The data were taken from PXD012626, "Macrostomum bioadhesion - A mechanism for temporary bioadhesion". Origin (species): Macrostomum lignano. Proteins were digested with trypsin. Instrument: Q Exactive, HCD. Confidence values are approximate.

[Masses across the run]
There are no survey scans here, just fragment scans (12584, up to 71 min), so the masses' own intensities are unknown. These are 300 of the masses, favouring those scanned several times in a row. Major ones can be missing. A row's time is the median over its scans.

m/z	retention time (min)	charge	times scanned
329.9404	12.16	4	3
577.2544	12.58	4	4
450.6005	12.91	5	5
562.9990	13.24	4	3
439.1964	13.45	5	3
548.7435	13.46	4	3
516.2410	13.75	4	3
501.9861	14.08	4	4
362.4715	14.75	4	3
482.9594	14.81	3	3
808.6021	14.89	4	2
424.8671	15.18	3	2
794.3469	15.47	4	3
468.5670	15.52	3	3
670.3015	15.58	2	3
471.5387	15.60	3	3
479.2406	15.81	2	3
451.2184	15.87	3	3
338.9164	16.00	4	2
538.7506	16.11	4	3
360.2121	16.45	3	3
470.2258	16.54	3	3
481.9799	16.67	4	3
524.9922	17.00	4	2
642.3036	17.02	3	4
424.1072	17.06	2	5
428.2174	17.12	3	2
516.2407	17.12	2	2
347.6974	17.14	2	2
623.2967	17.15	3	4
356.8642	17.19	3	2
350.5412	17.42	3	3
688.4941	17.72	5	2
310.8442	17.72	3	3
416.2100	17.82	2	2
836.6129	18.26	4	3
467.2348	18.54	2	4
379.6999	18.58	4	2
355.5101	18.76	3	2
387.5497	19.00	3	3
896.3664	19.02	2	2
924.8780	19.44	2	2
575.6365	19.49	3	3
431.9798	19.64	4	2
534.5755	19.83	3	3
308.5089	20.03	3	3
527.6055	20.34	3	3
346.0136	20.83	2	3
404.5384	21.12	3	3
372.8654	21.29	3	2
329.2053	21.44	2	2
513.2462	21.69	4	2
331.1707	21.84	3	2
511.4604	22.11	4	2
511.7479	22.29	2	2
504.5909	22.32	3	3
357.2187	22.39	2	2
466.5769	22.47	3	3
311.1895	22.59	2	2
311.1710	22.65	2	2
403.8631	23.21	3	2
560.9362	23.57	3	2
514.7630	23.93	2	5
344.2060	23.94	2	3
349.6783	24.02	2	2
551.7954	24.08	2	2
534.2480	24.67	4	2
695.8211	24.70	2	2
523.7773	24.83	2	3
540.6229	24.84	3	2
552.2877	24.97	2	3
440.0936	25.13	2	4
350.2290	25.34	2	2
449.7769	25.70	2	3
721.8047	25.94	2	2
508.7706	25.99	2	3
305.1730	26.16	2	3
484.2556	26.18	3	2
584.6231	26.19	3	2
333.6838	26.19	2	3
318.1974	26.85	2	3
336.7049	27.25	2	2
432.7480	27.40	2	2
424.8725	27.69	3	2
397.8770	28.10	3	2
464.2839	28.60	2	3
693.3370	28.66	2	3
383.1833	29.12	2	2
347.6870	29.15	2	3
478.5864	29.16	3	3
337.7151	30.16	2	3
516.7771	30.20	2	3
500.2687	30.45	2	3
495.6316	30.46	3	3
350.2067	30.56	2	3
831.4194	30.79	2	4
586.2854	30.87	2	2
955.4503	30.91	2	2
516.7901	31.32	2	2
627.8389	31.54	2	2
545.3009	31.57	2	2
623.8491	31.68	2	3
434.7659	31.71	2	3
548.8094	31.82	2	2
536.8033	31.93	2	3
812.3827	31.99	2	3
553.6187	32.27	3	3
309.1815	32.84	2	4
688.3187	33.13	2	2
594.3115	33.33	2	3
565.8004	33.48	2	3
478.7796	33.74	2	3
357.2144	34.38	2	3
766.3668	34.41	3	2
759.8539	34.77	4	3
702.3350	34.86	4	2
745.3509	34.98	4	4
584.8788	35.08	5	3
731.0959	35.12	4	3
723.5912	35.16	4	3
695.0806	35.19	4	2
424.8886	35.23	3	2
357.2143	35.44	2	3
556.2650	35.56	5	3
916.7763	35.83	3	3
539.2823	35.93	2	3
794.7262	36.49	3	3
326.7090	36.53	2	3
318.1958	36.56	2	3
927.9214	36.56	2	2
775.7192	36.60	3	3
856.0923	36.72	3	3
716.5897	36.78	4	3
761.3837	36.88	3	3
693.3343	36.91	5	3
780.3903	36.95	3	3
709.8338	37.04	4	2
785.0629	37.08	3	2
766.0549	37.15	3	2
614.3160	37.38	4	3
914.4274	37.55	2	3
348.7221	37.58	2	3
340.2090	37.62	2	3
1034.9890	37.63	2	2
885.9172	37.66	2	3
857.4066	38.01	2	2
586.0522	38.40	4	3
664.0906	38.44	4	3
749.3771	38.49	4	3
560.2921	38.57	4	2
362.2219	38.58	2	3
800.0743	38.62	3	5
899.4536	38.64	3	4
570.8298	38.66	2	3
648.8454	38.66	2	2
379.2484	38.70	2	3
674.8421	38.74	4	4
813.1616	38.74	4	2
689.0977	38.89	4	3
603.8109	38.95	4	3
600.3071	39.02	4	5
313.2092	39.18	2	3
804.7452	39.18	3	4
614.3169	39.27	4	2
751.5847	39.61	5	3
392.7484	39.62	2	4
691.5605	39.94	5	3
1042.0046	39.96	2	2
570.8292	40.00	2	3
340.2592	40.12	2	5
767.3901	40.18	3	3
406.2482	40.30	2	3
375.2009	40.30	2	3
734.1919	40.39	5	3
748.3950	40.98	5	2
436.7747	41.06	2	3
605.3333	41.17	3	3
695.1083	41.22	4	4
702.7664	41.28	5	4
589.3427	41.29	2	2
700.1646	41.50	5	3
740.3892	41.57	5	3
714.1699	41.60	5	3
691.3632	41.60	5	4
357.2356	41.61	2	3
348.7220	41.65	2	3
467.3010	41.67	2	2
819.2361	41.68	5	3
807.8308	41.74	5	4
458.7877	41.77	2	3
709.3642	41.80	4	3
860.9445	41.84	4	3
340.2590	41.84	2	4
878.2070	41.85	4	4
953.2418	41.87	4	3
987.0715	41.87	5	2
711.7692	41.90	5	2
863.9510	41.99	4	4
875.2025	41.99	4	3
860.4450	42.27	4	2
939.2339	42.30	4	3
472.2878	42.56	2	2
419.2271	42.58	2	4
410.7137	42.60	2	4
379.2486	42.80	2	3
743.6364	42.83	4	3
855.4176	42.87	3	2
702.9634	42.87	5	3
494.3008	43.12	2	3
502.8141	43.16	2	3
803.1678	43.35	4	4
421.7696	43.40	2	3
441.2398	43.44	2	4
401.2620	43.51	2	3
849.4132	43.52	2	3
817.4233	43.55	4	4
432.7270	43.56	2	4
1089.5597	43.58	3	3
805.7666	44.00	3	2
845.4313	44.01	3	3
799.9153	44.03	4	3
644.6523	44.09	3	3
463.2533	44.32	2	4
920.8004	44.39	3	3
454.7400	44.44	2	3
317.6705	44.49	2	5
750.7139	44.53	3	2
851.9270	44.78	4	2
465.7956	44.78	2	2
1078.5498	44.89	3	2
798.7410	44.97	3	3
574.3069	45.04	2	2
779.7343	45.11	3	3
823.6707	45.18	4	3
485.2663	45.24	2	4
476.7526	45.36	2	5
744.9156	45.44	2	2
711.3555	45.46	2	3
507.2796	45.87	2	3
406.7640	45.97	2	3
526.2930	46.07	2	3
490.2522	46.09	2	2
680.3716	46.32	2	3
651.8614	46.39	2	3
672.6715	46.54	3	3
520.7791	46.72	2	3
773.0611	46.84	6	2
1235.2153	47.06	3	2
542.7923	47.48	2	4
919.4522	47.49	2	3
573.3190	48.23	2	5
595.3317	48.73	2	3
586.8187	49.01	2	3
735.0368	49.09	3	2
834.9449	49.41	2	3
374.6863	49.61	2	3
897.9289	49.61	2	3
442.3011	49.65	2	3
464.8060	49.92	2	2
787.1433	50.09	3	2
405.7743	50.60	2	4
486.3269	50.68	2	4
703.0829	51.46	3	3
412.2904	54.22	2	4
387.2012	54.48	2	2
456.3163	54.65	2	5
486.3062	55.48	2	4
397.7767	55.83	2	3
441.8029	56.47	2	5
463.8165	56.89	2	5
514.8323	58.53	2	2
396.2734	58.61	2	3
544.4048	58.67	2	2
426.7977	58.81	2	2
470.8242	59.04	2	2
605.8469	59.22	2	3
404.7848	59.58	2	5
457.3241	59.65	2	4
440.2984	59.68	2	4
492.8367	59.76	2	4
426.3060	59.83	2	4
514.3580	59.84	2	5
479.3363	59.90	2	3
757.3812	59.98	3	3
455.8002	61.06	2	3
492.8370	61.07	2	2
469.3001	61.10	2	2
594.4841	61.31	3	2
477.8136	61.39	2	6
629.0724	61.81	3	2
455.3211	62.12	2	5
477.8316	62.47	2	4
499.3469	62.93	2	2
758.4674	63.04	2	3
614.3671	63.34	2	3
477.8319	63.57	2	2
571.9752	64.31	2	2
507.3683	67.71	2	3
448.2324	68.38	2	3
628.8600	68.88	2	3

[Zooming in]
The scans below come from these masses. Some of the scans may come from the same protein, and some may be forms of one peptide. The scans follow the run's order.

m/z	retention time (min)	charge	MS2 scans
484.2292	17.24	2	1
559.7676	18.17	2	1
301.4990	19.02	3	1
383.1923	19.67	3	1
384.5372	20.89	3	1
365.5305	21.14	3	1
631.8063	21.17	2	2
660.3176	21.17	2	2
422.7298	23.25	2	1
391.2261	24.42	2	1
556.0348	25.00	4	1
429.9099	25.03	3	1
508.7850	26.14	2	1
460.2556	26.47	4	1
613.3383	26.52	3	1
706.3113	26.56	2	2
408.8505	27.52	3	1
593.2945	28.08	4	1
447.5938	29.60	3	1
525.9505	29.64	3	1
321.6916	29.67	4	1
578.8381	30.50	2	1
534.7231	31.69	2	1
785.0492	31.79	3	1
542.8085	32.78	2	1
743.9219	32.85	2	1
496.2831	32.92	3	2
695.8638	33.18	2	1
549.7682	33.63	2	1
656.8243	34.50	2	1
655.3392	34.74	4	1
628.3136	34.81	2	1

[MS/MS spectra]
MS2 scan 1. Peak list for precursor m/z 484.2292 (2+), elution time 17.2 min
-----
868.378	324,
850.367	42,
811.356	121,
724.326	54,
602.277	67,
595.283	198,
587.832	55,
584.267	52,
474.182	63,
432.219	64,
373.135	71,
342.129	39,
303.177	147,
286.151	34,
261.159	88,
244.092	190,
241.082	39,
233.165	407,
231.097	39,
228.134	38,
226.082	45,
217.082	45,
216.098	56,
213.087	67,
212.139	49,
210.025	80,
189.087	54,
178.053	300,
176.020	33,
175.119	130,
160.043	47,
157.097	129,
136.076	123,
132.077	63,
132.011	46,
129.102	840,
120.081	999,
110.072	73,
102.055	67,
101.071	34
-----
Possible identities: {"VGSEYEQR": "firm"}
Assigned peaks:
101.071 → immonium Q
102.055 → immonium E
129.102 → a2
136.076 → immonium Y
157.097 → b2
175.119 → y1
189.087 → int SE-CO
217.082 → int SE
286.151 → y2-NH3
303.177 → y2
432.219 → y3
595.283 → y4
724.326 → y5
811.356 → y6
850.367 → y7-H2O
868.378 → y7

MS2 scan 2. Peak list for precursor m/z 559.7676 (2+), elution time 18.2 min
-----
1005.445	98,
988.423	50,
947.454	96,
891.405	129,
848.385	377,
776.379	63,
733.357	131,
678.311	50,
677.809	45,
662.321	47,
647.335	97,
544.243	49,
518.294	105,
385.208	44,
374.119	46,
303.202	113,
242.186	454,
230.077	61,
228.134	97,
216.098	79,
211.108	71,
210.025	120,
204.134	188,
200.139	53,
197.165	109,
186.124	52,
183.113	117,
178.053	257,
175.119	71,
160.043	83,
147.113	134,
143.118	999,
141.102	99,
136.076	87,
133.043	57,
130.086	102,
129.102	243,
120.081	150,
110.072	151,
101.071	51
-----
Possible identities: {"INDEESQVGK": "firm"}
Assigned peaks:
101.071 → immonium Q
129.102 → y1-H2O
130.086 → y1-NH3
147.113 → y1
186.124 → y2-H2O
200.139 → a2
204.134 → y2
211.108 → b2-NH3
228.134 → b2
303.202 → y3
374.119 → int DEE
518.294 → y5
647.335 → y6
776.379 → y7
891.405 → y8
988.423 → y9-NH3
1005.445 → y9

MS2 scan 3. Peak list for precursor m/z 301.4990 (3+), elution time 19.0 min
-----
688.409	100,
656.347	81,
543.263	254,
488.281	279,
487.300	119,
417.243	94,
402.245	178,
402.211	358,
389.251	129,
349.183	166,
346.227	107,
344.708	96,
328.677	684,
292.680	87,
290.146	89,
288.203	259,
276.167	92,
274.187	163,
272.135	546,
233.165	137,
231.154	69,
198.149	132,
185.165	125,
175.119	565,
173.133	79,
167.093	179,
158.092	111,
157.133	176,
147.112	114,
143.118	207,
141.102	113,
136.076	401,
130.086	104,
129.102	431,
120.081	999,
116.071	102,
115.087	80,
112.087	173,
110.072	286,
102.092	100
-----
Possible identities: {"VFLH(cam)SSR": "good"}
Assigned peaks:
110.072 → immonium H
112.087 → immonium R-NH3
120.081 → immonium F
158.092 → y1-NH3
175.119 → y1
272.135 → y4²⁺
328.677 → y5²⁺
349.183 → y3
402.211 → y6²⁺
543.263 → y4
656.347 → y5

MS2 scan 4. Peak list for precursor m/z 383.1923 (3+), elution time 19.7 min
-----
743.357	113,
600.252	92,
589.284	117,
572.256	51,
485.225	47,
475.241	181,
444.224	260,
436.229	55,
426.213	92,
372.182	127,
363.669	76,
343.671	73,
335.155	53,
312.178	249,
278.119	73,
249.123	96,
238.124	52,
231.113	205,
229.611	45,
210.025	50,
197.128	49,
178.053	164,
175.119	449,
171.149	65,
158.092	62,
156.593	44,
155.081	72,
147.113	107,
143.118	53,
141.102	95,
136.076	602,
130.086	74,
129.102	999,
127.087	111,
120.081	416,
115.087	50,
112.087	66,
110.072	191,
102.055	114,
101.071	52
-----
Possible identities: {"EFKGPNYHR": "firm"}
Assigned peaks:
102.055 → a1
110.072 → immonium H
112.087 → immonium R-NH3
120.081 → immonium F
127.087 → int GP-CO
136.076 → immonium Y
155.081 → int GP
156.593 → y2²⁺
158.092 → y1-NH3
175.119 → y1
229.611 → y3-NH3²⁺
238.124 → y3²⁺
249.123 → a2
312.178 → y2
335.155 → y5-NH3²⁺
343.671 → y5²⁺
363.669 → y6-NH3²⁺
372.182 → y6²⁺
436.229 → y7²⁺
444.224 → b4-H2O
475.241 → y3
572.256 → y4-NH3
589.284 → y4
743.357 → y6

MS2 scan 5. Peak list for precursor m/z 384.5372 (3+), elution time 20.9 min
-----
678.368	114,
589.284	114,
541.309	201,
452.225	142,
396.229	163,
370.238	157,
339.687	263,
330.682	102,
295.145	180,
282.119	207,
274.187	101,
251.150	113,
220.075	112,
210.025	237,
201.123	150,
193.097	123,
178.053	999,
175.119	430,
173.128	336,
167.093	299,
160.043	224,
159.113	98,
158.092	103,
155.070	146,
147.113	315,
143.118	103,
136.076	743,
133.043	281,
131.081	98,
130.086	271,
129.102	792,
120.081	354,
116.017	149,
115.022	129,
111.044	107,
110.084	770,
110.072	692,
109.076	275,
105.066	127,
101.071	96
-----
Possible identities: {"C(cam)SLLHSH(cam)IK": "fair"}
Assigned peaks:
110.072 → immonium H
129.102 → y1-H2O
130.086 → y1-NH3
133.043 → a1
147.113 → y1
220.075 → a2
330.682 → y5-H2O²⁺
339.687 → y5²⁺
396.229 → y6²⁺
541.309 → y4
678.368 → y5

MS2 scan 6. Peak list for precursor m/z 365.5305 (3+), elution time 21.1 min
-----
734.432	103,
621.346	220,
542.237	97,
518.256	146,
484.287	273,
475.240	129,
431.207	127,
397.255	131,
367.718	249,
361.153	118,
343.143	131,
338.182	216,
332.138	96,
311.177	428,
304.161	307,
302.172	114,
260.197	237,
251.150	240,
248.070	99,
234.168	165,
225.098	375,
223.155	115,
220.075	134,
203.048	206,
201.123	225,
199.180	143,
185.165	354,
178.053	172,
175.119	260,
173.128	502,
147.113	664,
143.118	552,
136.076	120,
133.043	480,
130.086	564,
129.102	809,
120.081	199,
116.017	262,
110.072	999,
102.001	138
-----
Possible identities: {"C(cam)SLLHSHIK": "firm"}
Assigned peaks:
110.072 → immonium H
129.102 → y1-H2O
130.086 → y1-NH3
133.043 → a1
147.113 → y1
173.128 → int SL-CO
201.123 → int SL
220.075 → a2
223.155 → int LH-CO
225.098 → int HS
248.070 → b2
251.150 → int LH
260.197 → y2
302.172 → y5-H2O²⁺
311.177 → y5²⁺
338.182 → int LHS
343.143 → b3-H2O
361.153 → b3
367.718 → y6²⁺
397.255 → y3
475.240 → int LHSH
484.287 → y4
621.346 → y5
734.432 → y6

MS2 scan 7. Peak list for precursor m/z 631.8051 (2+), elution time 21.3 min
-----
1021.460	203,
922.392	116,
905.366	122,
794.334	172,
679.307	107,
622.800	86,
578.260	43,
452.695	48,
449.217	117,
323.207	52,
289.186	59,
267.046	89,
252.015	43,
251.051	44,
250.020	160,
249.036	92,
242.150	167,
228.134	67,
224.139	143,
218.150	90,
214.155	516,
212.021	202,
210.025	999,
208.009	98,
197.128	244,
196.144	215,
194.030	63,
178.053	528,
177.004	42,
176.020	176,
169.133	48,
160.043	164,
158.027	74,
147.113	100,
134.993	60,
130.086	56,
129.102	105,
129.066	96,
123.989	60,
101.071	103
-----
Possible identities: {"QIVQDTEC(cam)AAK": "firm"}
Assigned peaks:
101.071 → a1
129.102 → y1-H2O
130.086 → y1-NH3
147.113 → y1
214.155 → a2
218.150 → y2
224.139 → b2-H2O
242.150 → b2
289.186 → y3
323.207 → b3-H2O
449.217 → y4
452.695 → y8-H2O²⁺
578.260 → y5
622.800 → precursor-H2O²⁺
679.307 → y6
794.334 → y7
905.366 → y8-NH3
922.392 → y8
1021.460 → y9

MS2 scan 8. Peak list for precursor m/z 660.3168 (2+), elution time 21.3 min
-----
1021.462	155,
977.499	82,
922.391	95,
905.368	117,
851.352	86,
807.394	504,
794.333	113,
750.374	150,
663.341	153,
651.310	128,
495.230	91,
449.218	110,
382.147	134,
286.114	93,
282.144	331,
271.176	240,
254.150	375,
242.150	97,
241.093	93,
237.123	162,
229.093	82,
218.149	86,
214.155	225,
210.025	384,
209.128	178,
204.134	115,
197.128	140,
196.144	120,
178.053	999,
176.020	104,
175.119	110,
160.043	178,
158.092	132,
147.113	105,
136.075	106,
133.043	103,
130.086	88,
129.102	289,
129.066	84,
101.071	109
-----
Possible identities: {"(cam)-QIVQDTEC(cam)AAK": "tentative"}
Assigned peaks:
101.071 → immonium Q
129.102 → y1-H2O
130.086 → y1-NH3
133.043 → immonium C(cam)
147.113 → y1
158.092 → a1
218.149 → y2
271.176 → a2
282.144 → b2-NH3
449.218 → y4
651.310 → precursor-H2O²⁺
794.333 → y7
905.368 → y8-NH3
922.391 → y8
1021.462 → y9

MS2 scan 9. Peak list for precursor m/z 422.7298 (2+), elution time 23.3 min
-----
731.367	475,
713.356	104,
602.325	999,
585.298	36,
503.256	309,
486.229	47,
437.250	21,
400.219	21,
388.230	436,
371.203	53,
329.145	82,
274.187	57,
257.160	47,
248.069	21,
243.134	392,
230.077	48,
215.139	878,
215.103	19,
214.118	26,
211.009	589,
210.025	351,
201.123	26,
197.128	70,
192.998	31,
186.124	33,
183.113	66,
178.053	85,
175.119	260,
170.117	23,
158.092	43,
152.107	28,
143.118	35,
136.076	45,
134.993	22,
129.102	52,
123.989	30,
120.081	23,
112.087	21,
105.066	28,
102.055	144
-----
Possible identities: {"LEVDNVR": "firm"}
Assigned peaks:
102.055 → immonium E
112.087 → immonium R-NH3
158.092 → y1-NH3
175.119 → y1
186.124 → int NV-CO
214.118 → int NV
215.103 → int VD
215.139 → a2
230.077 → int DN
243.134 → b2
257.160 → y2-NH3
274.187 → y2
329.145 → int VDN
371.203 → y3-NH3
388.230 → y3
486.229 → y4-NH3
503.256 → y4
585.298 → y5-NH3
602.325 → y5
713.356 → y6-H2O
731.367 → y6

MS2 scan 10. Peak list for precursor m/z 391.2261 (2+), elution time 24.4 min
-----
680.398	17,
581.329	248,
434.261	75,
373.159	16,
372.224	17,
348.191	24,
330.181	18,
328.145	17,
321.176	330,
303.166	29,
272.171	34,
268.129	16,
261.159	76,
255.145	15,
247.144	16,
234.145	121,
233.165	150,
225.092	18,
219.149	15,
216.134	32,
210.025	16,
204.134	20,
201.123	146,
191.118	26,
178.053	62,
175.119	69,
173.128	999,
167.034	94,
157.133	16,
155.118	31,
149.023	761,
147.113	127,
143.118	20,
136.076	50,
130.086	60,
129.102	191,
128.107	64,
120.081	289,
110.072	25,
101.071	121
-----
Possible identities: {"TVFISSK": "firm"}
Assigned peaks:
120.081 → immonium F
129.102 → y1-H2O
130.086 → y1-NH3
147.113 → y1
173.128 → a2
201.123 → b2
216.134 → y2-H2O
219.149 → int VF-CO
233.165 → int FI-CO
234.145 → y2
247.144 → int VF
261.159 → int FI
303.166 → y3-H2O
321.176 → y3
330.181 → b3-H2O
348.191 → b3
434.261 → y4
581.329 → y5
680.398 → y6

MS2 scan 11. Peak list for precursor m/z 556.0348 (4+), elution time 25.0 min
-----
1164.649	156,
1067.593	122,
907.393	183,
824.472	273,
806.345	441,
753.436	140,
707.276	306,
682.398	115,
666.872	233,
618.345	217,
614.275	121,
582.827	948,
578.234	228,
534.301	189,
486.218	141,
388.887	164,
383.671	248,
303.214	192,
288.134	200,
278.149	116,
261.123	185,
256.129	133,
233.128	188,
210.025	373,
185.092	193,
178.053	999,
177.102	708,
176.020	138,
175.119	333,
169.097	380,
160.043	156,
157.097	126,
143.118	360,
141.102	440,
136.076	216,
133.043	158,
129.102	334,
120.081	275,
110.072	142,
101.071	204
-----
Possible identities: {"PASTEQTSSPAPSGVAAHLEKR": "firm"}
Assigned peaks:
101.071 → immonium Q
110.072 → immonium H
129.102 → int GV-CO
141.102 → a2
157.097 → int GV
169.097 → b2
175.119 → y1
185.092 → int SP
256.129 → b3
303.214 → y2
388.887 → y11³⁺
486.218 → b5
534.301 → y10²⁺
582.827 → y11²⁺
614.275 → b6
618.345 → y12²⁺
666.872 → y13²⁺
682.398 → y5
753.436 → y6
824.472 → y7
1067.593 → y10
1164.649 → y11

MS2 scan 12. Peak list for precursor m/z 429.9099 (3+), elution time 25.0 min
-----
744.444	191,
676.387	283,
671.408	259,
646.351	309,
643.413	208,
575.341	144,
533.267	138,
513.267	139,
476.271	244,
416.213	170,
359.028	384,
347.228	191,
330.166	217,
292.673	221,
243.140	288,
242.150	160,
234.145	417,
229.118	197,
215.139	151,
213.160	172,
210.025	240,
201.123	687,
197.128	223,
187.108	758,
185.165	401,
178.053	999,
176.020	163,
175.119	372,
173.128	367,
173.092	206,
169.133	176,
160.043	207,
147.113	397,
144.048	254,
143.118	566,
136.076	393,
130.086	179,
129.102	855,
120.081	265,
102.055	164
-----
Possible identities: {"AEKSPVTVEISK": "firm"}
Assigned peaks:
102.055 → immonium E
129.102 → y1-H2O
130.086 → y1-NH3
147.113 → y1
173.092 → a2
234.145 → y2
347.228 → y3
416.213 → b4
476.271 → y4
513.267 → b5
575.341 → y5
676.387 → y6

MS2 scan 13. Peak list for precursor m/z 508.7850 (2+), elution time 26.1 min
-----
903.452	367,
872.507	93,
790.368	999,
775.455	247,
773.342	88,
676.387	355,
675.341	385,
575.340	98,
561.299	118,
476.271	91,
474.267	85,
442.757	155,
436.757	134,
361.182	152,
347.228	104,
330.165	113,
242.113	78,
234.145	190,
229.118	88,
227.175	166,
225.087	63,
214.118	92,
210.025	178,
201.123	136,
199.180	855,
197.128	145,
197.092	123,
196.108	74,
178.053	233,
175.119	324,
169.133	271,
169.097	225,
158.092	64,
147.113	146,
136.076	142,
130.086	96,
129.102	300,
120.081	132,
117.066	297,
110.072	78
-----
Compared with scan 12, the neutral mass is about 271.15 Da lighter. The peaks in common include scan 12's y1, y2, y3, y4, y5 and y6. Moved by the same mass: that scan's b5 to 242.113 (b2 here).
Possible identities: {"(cam)-SPVTVEISK": "good"}
Assigned peaks:
117.066 → a1
129.102 → y1-H2O
130.086 → y1-NH3
147.113 → y1
214.118 → a2
234.145 → y2
242.113 → b2
330.165 → int TVE
347.228 → y3
436.757 → y8²⁺
476.271 → y4
575.340 → y5
676.387 → y6
775.455 → y7
872.507 → y8

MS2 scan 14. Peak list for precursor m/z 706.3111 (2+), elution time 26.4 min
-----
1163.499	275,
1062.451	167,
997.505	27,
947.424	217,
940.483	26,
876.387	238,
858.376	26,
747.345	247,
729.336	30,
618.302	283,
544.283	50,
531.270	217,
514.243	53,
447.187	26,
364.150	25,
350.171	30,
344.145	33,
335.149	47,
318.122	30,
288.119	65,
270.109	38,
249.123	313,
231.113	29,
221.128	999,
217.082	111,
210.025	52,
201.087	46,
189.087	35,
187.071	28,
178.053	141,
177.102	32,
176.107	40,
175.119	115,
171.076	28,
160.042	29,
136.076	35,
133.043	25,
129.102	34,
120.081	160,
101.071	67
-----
Possible identities: {"TFTDAEESPVC(cam)R": "firm"}
Assigned peaks:
120.081 → immonium F
133.043 → immonium C(cam)
175.119 → y1
187.071 → int DA
189.087 → int TD-CO
201.087 → int AE
217.082 → int TD
221.128 → a2
231.113 → b2-H2O
249.123 → b2
270.109 → int TDA-H2O
288.119 → int TDA
318.122 → y2-NH3
335.149 → y2
350.171 → b3
364.150 → int FTD
447.187 → b4-H2O
514.243 → y4-NH3
531.270 → y4
618.302 → y5
729.336 → y6-H2O
747.345 → y6
858.376 → y7-H2O
876.387 → y7
947.424 → y8
1062.451 → y9
1163.499 → y10

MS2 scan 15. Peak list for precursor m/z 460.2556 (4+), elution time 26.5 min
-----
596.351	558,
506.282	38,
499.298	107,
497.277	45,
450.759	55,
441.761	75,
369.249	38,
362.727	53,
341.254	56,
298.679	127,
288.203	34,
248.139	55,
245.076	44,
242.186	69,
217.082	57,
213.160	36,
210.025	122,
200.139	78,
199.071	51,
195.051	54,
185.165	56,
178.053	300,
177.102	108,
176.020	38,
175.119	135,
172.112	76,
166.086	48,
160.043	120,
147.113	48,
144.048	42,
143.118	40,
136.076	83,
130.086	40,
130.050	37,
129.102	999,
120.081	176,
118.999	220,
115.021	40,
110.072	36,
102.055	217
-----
Possible identities: {"LKVIEDEESAKPPQVR": "firm"}
Assigned peaks:
102.055 → immonium E
175.119 → y1
242.186 → b2
298.679 → y5²⁺
341.254 → b3
362.727 → y6²⁺
441.761 → y8²⁺
497.277 → y9-H2O²⁺
499.298 → y4
506.282 → y9²⁺
596.351 → y5

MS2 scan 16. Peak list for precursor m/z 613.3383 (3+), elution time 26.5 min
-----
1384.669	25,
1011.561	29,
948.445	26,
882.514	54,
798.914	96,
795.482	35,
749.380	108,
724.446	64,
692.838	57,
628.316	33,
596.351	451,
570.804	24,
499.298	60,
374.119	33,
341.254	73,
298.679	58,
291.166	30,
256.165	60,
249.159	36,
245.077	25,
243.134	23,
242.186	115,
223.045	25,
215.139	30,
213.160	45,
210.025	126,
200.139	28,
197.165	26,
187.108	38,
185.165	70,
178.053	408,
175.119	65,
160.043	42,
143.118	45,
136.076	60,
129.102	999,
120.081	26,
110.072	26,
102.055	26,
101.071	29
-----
The same neutral mass as scan 15, at another charge and at about the same time. Recurring here: that scan's b2, b3, y1, y4, y5 and y5²⁺.
Possible identities: {"LKVIEDEESAKPPQVR": "firm"}
Assigned peaks:
101.071 → immonium Q
102.055 → immonium E
175.119 → y1
242.186 → b2
298.679 → y5²⁺
341.254 → b3
374.119 → int EDE
499.298 → y4
570.804 → y10²⁺
596.351 → y5
628.316 → y11²⁺
692.838 → y12²⁺
724.446 → y6
749.380 → y13²⁺
795.482 → y7
798.914 → y14²⁺
882.514 → y8
1011.561 → y9
1384.669 → y12

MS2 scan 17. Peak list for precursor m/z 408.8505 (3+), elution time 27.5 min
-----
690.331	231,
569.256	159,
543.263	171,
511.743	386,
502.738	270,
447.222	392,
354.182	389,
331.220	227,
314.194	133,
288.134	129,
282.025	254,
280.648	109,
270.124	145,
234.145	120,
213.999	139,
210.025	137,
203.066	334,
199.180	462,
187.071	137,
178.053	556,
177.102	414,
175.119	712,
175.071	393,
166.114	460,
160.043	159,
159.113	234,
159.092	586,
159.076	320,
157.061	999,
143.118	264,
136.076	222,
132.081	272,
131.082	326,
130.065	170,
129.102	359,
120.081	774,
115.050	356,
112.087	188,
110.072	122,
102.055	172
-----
Possible identities: {"SDEWFNDRR": "firm"}
Assigned peaks:
102.055 → immonium E
112.087 → immonium R-NH3
120.081 → immonium F
159.092 → immonium W
166.114 → y2²⁺
175.071 → a2
175.119 → y1
203.066 → b2
280.648 → y4²⁺
314.194 → y2-NH3
331.220 → y2
354.182 → y5²⁺
447.222 → y6²⁺
502.738 → y7-H2O²⁺
511.743 → y7²⁺
543.263 → y4-NH3
569.256 → y8²⁺
690.331 → y5-NH3

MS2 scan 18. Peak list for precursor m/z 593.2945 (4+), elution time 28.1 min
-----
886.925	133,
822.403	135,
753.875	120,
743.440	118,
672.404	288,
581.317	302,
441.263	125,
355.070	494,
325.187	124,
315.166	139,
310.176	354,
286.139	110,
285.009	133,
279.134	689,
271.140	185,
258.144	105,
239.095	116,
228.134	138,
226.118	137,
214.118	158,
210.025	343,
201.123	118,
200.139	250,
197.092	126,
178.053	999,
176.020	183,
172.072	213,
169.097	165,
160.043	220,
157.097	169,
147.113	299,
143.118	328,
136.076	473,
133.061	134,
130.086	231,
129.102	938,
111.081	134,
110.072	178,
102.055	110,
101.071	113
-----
Possible identities: {"VNGVEVEHSEEPREEVQIYK": "good"}
Assigned peaks:
101.071 → immonium Q
102.055 → immonium E
110.072 → immonium H
129.102 → y1-H2O
130.086 → y1-NH3
136.076 → immonium Y
147.113 → y1
197.092 → b2-NH3
214.118 → b2
271.140 → b3
286.139 → int GVE
310.176 → y2
581.317 → y9²⁺
753.875 → y12²⁺
822.403 → y13²⁺
886.925 → y14²⁺

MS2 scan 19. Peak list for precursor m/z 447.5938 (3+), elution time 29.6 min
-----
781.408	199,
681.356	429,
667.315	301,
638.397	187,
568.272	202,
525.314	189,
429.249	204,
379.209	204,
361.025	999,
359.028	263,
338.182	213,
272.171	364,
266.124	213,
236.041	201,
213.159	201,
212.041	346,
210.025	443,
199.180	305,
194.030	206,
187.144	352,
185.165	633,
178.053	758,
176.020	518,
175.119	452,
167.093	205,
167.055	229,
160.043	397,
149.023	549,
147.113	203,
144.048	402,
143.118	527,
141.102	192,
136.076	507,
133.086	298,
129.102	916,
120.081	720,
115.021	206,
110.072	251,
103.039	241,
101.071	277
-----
Possible identities: {"AKEFQVLAH(cam)IK": "tentative"}
Assigned peaks:
101.071 → immonium Q
110.072 → immonium H
120.081 → immonium F
129.102 → y1-H2O
147.113 → y1
525.314 → y4
638.397 → y5

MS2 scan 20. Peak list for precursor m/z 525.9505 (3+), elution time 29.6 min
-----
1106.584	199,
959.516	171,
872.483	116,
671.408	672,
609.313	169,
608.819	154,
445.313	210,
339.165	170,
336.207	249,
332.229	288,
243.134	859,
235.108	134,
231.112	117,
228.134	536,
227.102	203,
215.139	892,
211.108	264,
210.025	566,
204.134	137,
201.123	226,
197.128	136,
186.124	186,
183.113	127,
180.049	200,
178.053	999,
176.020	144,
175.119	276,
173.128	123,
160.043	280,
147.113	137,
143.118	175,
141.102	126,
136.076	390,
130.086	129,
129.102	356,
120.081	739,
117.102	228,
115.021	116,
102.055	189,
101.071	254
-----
Possible identities: {"IEVQFSSNPELK(cam)K": "fair"}
Assigned peaks:
101.071 → immonium Q
102.055 → immonium E
120.081 → immonium F
129.102 → y1-H2O
130.086 → y1-NH3
147.113 → y1
215.139 → a2
227.102 → int PE
228.134 → int VQ
235.108 → int FS
243.134 → b2
332.229 → y2
336.207 → y5²⁺
445.313 → y3
608.819 → y10-H2O²⁺
609.313 → y10-NH3²⁺
671.408 → y5
872.483 → y7
959.516 → y8
1106.584 → y9

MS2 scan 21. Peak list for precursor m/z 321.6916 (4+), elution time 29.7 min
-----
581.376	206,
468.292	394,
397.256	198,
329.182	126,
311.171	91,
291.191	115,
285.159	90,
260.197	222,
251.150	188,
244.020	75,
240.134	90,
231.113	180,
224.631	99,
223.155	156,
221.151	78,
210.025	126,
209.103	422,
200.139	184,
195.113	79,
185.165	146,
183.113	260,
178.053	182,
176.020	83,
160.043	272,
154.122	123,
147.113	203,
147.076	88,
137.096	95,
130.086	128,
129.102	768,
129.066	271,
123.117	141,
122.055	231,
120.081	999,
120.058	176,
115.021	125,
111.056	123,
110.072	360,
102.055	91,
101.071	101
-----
Possible identities: {"AKEFQVLAHIK": "firm"}
Assigned peaks:
101.071 → immonium Q
102.055 → immonium E
110.072 → immonium H
120.081 → immonium F
129.102 → y1-H2O
130.086 → y1-NH3
147.113 → y1
183.113 → b2-NH3
200.139 → b2
209.103 → int AH
223.155 → int HI-CO
251.150 → int HI
260.197 → y2
291.191 → y5²⁺
311.171 → b3-H2O
329.182 → b3
397.256 → y3
468.292 → y4
581.376 → y5

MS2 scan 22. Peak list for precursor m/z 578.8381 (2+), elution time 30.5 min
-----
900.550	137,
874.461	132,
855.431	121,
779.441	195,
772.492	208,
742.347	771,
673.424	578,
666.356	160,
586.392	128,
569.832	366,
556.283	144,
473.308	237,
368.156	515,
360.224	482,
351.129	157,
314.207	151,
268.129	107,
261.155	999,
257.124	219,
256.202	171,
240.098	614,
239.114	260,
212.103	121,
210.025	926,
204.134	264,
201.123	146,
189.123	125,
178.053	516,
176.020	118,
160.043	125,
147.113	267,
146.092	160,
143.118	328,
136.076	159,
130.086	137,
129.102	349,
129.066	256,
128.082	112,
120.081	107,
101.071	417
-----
Possible identities: {"QQQVSLLVGGK": "firm"}
Assigned peaks:
101.071 → a1
129.102 → y1-H2O
130.086 → y1-NH3
147.113 → y1
201.123 → int SL
204.134 → y2
239.114 → b2-H2O
240.098 → b2-NH3
257.124 → b2
261.155 → y3
314.207 → int SLL
360.224 → y4
368.156 → b3-NH3
473.308 → y5
569.832 → precursor-H2O²⁺
586.392 → y6
666.356 → b6-H2O
673.424 → y7
772.492 → y8
779.441 → b7-H2O
900.550 → y9

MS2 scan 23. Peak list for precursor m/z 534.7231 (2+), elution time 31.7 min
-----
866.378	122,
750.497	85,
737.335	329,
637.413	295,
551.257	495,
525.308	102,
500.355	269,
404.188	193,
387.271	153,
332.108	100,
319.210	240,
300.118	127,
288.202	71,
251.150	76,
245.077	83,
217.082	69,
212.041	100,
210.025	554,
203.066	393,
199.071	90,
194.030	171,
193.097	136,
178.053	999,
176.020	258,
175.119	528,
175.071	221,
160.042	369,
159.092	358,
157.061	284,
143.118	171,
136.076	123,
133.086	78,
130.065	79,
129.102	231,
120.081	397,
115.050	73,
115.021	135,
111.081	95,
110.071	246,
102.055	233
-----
Possible identities: {"SDEWFNDR": "firm"}
Assigned peaks:
102.055 → immonium E
120.081 → immonium F
159.092 → immonium W
175.071 → a2
175.119 → y1
203.066 → b2
332.108 → b3
404.188 → y3
551.257 → y4
737.335 → y5
866.378 → y6

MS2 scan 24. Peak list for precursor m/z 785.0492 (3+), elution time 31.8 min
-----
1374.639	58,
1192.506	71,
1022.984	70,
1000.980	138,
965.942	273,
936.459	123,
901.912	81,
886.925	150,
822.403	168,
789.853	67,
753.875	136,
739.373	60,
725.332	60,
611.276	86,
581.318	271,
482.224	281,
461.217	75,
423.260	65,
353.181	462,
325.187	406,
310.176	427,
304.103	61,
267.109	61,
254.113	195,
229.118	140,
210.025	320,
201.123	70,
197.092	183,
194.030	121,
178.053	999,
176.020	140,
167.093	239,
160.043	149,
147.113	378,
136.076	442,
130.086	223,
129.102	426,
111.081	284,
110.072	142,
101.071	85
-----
Against scan 18, the neutral mass is about 17.02 Da lighter. The peaks in common include that scan's y1, y2, y9²⁺, y12²⁺, y13²⁺ and y14²⁺. Shifted by that mass: that scan's b2 to 197.092, b3 to 254.113.
Possible identities: {"VN(-nh3)GVEVEHSEEPREEVQIYK": "fair"}
Assigned peaks:
101.071 → immonium Q
110.072 → immonium H
129.102 → y1-H2O
130.086 → y1-NH3
136.076 → immonium Y
147.113 → y1
197.092 → b2
201.123 → int VE-CO
229.118 → int VE
254.113 → b3
267.109 → int EH
310.176 → y2
325.187 → a4
353.181 → b4
423.260 → y3
482.224 → b5
581.318 → y9²⁺
739.373 → int PREEVQ
753.875 → y12²⁺
822.403 → y13²⁺
886.925 → y14²⁺
901.912 → b16²⁺
936.459 → y15²⁺
965.942 → b17²⁺
1000.980 → y16²⁺
1192.506 → b11

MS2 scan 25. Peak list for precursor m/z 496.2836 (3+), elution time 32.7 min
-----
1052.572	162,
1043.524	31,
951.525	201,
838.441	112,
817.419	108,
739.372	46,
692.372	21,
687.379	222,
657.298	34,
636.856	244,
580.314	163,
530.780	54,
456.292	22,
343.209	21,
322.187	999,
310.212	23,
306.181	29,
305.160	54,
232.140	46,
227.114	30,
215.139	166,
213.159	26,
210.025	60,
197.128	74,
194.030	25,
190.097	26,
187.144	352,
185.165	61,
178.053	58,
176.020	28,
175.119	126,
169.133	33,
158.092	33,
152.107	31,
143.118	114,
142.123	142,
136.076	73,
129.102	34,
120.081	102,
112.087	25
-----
Possible identities: {"ITIVSRPSPVDFR": "firm"}
Assigned peaks:
112.087 → immonium R-NH3
120.081 → immonium F
158.092 → y1-NH3
175.119 → y1
185.165 → int IV-CO
187.144 → a2
197.128 → b2-H2O
213.159 → int IV
215.139 → b2
305.160 → y2-NH3
310.212 → b3-H2O
322.187 → y2
343.209 → int VSR
456.292 → int IVSR
530.780 → y9²⁺
580.314 → y10²⁺
636.856 → y11²⁺
687.379 → y12²⁺
817.419 → y7
1043.524 → y9-NH3

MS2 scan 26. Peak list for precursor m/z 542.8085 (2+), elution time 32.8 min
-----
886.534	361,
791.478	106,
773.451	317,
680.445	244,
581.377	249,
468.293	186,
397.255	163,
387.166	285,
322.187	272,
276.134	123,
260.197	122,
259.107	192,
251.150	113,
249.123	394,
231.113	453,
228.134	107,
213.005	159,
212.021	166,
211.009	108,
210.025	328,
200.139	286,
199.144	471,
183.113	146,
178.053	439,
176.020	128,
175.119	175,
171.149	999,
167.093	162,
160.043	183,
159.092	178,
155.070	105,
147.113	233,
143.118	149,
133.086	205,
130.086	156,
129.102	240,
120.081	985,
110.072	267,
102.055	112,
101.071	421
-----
Compared with scan 21, the neutral mass is about 199.13 Da lighter. Recurring here: scan 21's y1, y2, y3, y4 and y5.
Possible identities: {"EFQVLAHIK": "firm"}
Assigned peaks:
101.071 → immonium Q
102.055 → a1
110.072 → immonium H
120.081 → immonium F
129.102 → y1-H2O
130.086 → y1-NH3
147.113 → y1
249.123 → a2
259.107 → b2-H2O
260.197 → y2
322.187 → int LAH
387.166 → b3-H2O
397.255 → y3
468.293 → y4
581.377 → y5
680.445 → y6
791.478 → y7-NH3

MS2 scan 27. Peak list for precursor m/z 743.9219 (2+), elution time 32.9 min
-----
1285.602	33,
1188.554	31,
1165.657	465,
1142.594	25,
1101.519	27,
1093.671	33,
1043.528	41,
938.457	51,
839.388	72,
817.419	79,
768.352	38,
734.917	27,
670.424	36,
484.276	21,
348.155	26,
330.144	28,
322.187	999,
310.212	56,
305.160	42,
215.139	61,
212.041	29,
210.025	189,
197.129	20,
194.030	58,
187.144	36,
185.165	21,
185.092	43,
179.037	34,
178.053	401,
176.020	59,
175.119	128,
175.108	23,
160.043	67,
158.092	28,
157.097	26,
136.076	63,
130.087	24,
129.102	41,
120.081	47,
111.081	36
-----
The same neutral mass as scan 25, at another charge and at about the same time. Recurring here: that scan's b2, y1, y2 and y7.
Possible identities: {"ITIVSRPSPVDFR": "good"}
Assigned peaks:
120.081 → immonium F
157.097 → int PS-CO
158.092 → y1-NH3
175.119 → y1
185.092 → int PS
187.144 → a2
197.129 → b2-H2O
215.139 → b2
305.160 → y2-NH3
310.212 → b3-H2O
322.187 → y2
670.424 → b6
734.917 → precursor-H2O²⁺
817.419 → y7
1043.528 → y9-NH3
1142.594 → y10-NH3
1165.657 → b11

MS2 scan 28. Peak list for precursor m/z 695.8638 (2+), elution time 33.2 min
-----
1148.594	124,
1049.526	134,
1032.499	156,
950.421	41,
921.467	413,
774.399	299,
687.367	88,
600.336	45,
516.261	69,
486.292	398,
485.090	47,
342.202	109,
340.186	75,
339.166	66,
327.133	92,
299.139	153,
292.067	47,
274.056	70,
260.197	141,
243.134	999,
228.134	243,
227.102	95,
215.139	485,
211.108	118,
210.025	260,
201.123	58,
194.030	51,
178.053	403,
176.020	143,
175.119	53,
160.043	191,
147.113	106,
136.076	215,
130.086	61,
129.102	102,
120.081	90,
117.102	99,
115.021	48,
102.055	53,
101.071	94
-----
Possible identities: {"IEVQFSSNPELK": "firm"}
Assigned peaks:
101.071 → immonium Q
102.055 → immonium E
120.081 → immonium F
129.102 → y1-H2O
130.086 → y1-NH3
147.113 → y1
215.139 → a2
227.102 → int PE
228.134 → int VQ
243.134 → b2
260.197 → y2
340.186 → int PEL
342.202 → b3
486.292 → y4
516.261 → y9-H2O²⁺
600.336 → y5
687.367 → y6
774.399 → y7
921.467 → y8
1032.499 → y9-NH3
1049.526 → y9
1148.594 → y10

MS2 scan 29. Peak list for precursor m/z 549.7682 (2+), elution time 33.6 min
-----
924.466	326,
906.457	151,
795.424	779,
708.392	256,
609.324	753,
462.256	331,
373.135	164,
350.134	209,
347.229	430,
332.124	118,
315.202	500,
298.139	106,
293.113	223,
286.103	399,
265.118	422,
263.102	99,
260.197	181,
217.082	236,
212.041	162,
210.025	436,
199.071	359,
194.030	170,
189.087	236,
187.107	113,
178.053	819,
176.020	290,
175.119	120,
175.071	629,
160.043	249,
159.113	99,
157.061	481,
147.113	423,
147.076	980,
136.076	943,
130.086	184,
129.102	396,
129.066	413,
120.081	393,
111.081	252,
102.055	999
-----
Possible identities: {"SSESVFDSLK": "firm"}
Assigned peaks:
102.055 → immonium E
120.081 → immonium F
129.102 → y1-H2O
130.086 → y1-NH3
147.076 → a2
147.113 → y1
157.061 → b2-H2O
159.113 → int SV-CO
175.071 → b2
187.107 → int SV
189.087 → int SE-CO
199.071 → int SE-H2O
217.082 → int SE
260.197 → y2
263.102 → int FD
286.103 → b3-H2O
332.124 → int FDS-H2O
347.229 → y3
350.134 → int FDS
373.135 → b4-H2O
462.256 → y4
609.324 → y5
708.392 → y6
795.424 → y7
906.457 → y8-H2O
924.466 → y8

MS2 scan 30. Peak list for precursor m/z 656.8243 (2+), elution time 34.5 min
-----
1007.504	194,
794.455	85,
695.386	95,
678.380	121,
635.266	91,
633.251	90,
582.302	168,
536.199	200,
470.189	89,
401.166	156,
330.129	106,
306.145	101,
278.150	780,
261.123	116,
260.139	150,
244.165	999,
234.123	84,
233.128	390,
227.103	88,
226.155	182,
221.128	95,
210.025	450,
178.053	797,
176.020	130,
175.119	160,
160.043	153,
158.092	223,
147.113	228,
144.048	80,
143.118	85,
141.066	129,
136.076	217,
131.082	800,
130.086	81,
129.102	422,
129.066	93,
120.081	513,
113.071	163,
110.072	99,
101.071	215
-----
Possible identities: {"(cam)-TFDDVAYSIPK": "fair"}
Assigned peaks:
120.081 → immonium F
129.102 → y1-H2O
130.086 → y1-NH3
131.082 → a1
136.076 → immonium Y
147.113 → y1
226.155 → y2-H2O
244.165 → y2
278.150 → a2
306.145 → b2
330.129 → int DDV
401.166 → int DDVA
536.199 → b4
635.266 → b5
678.380 → y6
1007.504 → y9

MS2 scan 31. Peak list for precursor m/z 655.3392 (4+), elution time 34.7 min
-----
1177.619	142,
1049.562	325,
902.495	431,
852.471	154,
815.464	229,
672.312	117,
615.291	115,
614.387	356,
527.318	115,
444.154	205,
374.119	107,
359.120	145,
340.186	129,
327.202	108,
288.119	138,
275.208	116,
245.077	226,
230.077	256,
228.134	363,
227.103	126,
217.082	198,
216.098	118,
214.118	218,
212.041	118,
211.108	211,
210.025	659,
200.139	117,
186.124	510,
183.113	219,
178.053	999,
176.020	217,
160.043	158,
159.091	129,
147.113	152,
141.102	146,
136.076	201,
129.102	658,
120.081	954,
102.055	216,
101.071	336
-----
Possible identities: {"INDEESQVGKIEVQFSSNPELKK": "good"}
Assigned peaks:
101.071 → immonium Q
102.055 → immonium E
120.081 → immonium F
129.102 → y1-H2O
147.113 → y1
200.139 → a2
211.108 → b2-NH3
228.134 → b2
275.208 → y2
340.186 → int PEL
359.120 → int NDE
374.119 → int DEE
614.387 → y5
815.464 → y7
852.471 → y15²⁺
902.495 → y8
1049.562 → y9
1177.619 → y10

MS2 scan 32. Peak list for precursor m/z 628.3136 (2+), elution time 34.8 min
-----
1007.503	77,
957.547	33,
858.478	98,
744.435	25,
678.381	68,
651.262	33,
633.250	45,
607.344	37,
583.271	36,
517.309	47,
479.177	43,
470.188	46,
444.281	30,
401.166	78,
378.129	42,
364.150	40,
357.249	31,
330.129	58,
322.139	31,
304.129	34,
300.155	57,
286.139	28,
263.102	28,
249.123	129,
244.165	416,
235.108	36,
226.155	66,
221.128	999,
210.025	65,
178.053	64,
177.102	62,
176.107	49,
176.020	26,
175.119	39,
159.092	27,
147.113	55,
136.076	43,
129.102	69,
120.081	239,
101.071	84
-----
Possible identities: {"TFDDVAYSIPK": "firm"}
Assigned peaks:
120.081 → immonium F
129.102 → y1-H2O
136.076 → immonium Y
147.113 → y1
221.128 → a2
226.155 → y2-H2O
235.108 → int AY
244.165 → y2
249.123 → b2
263.102 → int FD
286.139 → int DVA
304.129 → int AYS-H2O
322.139 → int AYS
330.129 → int DDV
357.249 → y3
364.150 → b3
378.129 → int FDD
401.166 → int DDVA
444.281 → y4
479.177 → b4
607.344 → y5
678.381 → y6
1007.503 → y9

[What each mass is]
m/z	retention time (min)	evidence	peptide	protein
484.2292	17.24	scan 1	VGSEYEQR	VWFD domain-containing protein (A0A267G4B8)
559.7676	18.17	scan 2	INDEESQVGK	VWFD domain-containing protein (A0A267G4B8)
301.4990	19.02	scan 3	VFLH(cam)SSR	VWFD domain-containing protein (A0A267G4B8)
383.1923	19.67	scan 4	EFKGPNYHR	VWFD domain-containing protein (A0A267G4B8)
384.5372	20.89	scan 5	C(cam)SLLHSH(cam)IK (uncertain)	VWFD domain-containing protein (A0A267G4B8), if the peptide is right
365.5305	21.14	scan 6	C(cam)SLLHSHIK	VWFD domain-containing protein (A0A267G4B8)
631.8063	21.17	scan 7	QIVQDTEC(cam)AAK	VWFD domain-containing protein (A0A267G4B8)
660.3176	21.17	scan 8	(cam)-QIVQDTEC(cam)AAK (only a guess)	VWFD domain-containing protein (A0A267G4B8), if the peptide is right
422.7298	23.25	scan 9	LEVDNVR	VWFD domain-containing protein (A0A267G4B8)
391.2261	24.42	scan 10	TVFISSK	VWFD domain-containing protein (A0A267G4B8)
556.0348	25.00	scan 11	PASTEQTSSPAPSGVAAHLEKR	VWFD domain-containing protein (A0A267G4B8)
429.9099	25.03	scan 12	AEKSPVTVEISK	VWFD domain-containing protein (A0A267G4B8)
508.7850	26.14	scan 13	(cam)-SPVTVEISK	VWFD domain-containing protein (A0A267G4B8)
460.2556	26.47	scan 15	LKVIEDEESAKPPQVR	VWFD domain-containing protein (A0A267G4B8)
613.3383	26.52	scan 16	LKVIEDEESAKPPQVR	VWFD domain-containing protein (A0A267G4B8)
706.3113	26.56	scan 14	TFTDAEESPVC(cam)R	VWFD domain-containing protein (A0A267G4B8)
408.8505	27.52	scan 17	SDEWFNDRR	VWFD domain-containing protein (A0A267G4B8)
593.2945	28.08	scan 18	VNGVEVEHSEEPREEVQIYK	VWFD domain-containing protein (A0A267G4B8)
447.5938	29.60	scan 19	AKEFQVLAH(cam)IK (only a guess)	VWFD domain-containing protein (A0A267G4B8), if the peptide is right
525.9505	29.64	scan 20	IEVQFSSNPELK(cam)K (uncertain)	VWFD domain-containing protein (A0A267G4B8), if the peptide is right
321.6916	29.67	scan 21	AKEFQVLAHIK	VWFD domain-containing protein (A0A267G4B8)
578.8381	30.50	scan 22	QQQVSLLVGGK	VWFD domain-containing protein (A0A267G4B8)
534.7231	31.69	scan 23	SDEWFNDR	VWFD domain-containing protein (A0A267G4B8)
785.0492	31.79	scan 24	VN(-nh3)GVEVEHSEEPREEVQIYK (uncertain)	VWFD domain-containing protein (A0A267G4B8), if the peptide is right
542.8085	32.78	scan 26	EFQVLAHIK	VWFD domain-containing protein (A0A267G4B8)
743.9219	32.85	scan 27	ITIVSRPSPVDFR	VWFD domain-containing protein (A0A267G4B8)
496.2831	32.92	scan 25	ITIVSRPSPVDFR	VWFD domain-containing protein (A0A267G4B8)
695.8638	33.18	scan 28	IEVQFSSNPELK	VWFD domain-containing protein (A0A267G4B8)
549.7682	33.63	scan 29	SSESVFDSLK	VWFD domain-containing protein (A0A267G4B8)
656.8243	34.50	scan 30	(cam)-TFDDVAYSIPK (uncertain)	VWFD domain-containing protein (A0A267G4B8), if the peptide is right
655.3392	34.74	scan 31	INDEESQVGKIEVQFSSNPELKK	VWFD domain-containing protein (A0A267G4B8)
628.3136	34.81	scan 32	TFDDVAYSIPK	VWFD domain-containing protein (A0A267G4B8)

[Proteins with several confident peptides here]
- Scans 1, 2, 3, 4, 6, 7, 9, 10, 11, 12, 13, 14, 15, 16, 17, 18, 21, 22, 23, 25, 26, 27, 28, 29, 31 and 32: 24 peptides of VWFD domain-containing protein (BOX15_Mlig008746g5, A0A267G4B8). These scans cover residues 1182-1211, 1285-1293, 1300-1322, 1429-1441, 1489-1508, 1530-1540, 1577-1596, 1601-1612, 1627-1637, 1668-1676, 1757-1767, 1780-1786, 1793-1800, 1806-1827 and 1881-1902 of its 2152 residues. Scans 5, 8, 19, 20, 24 and 30 may belong here too.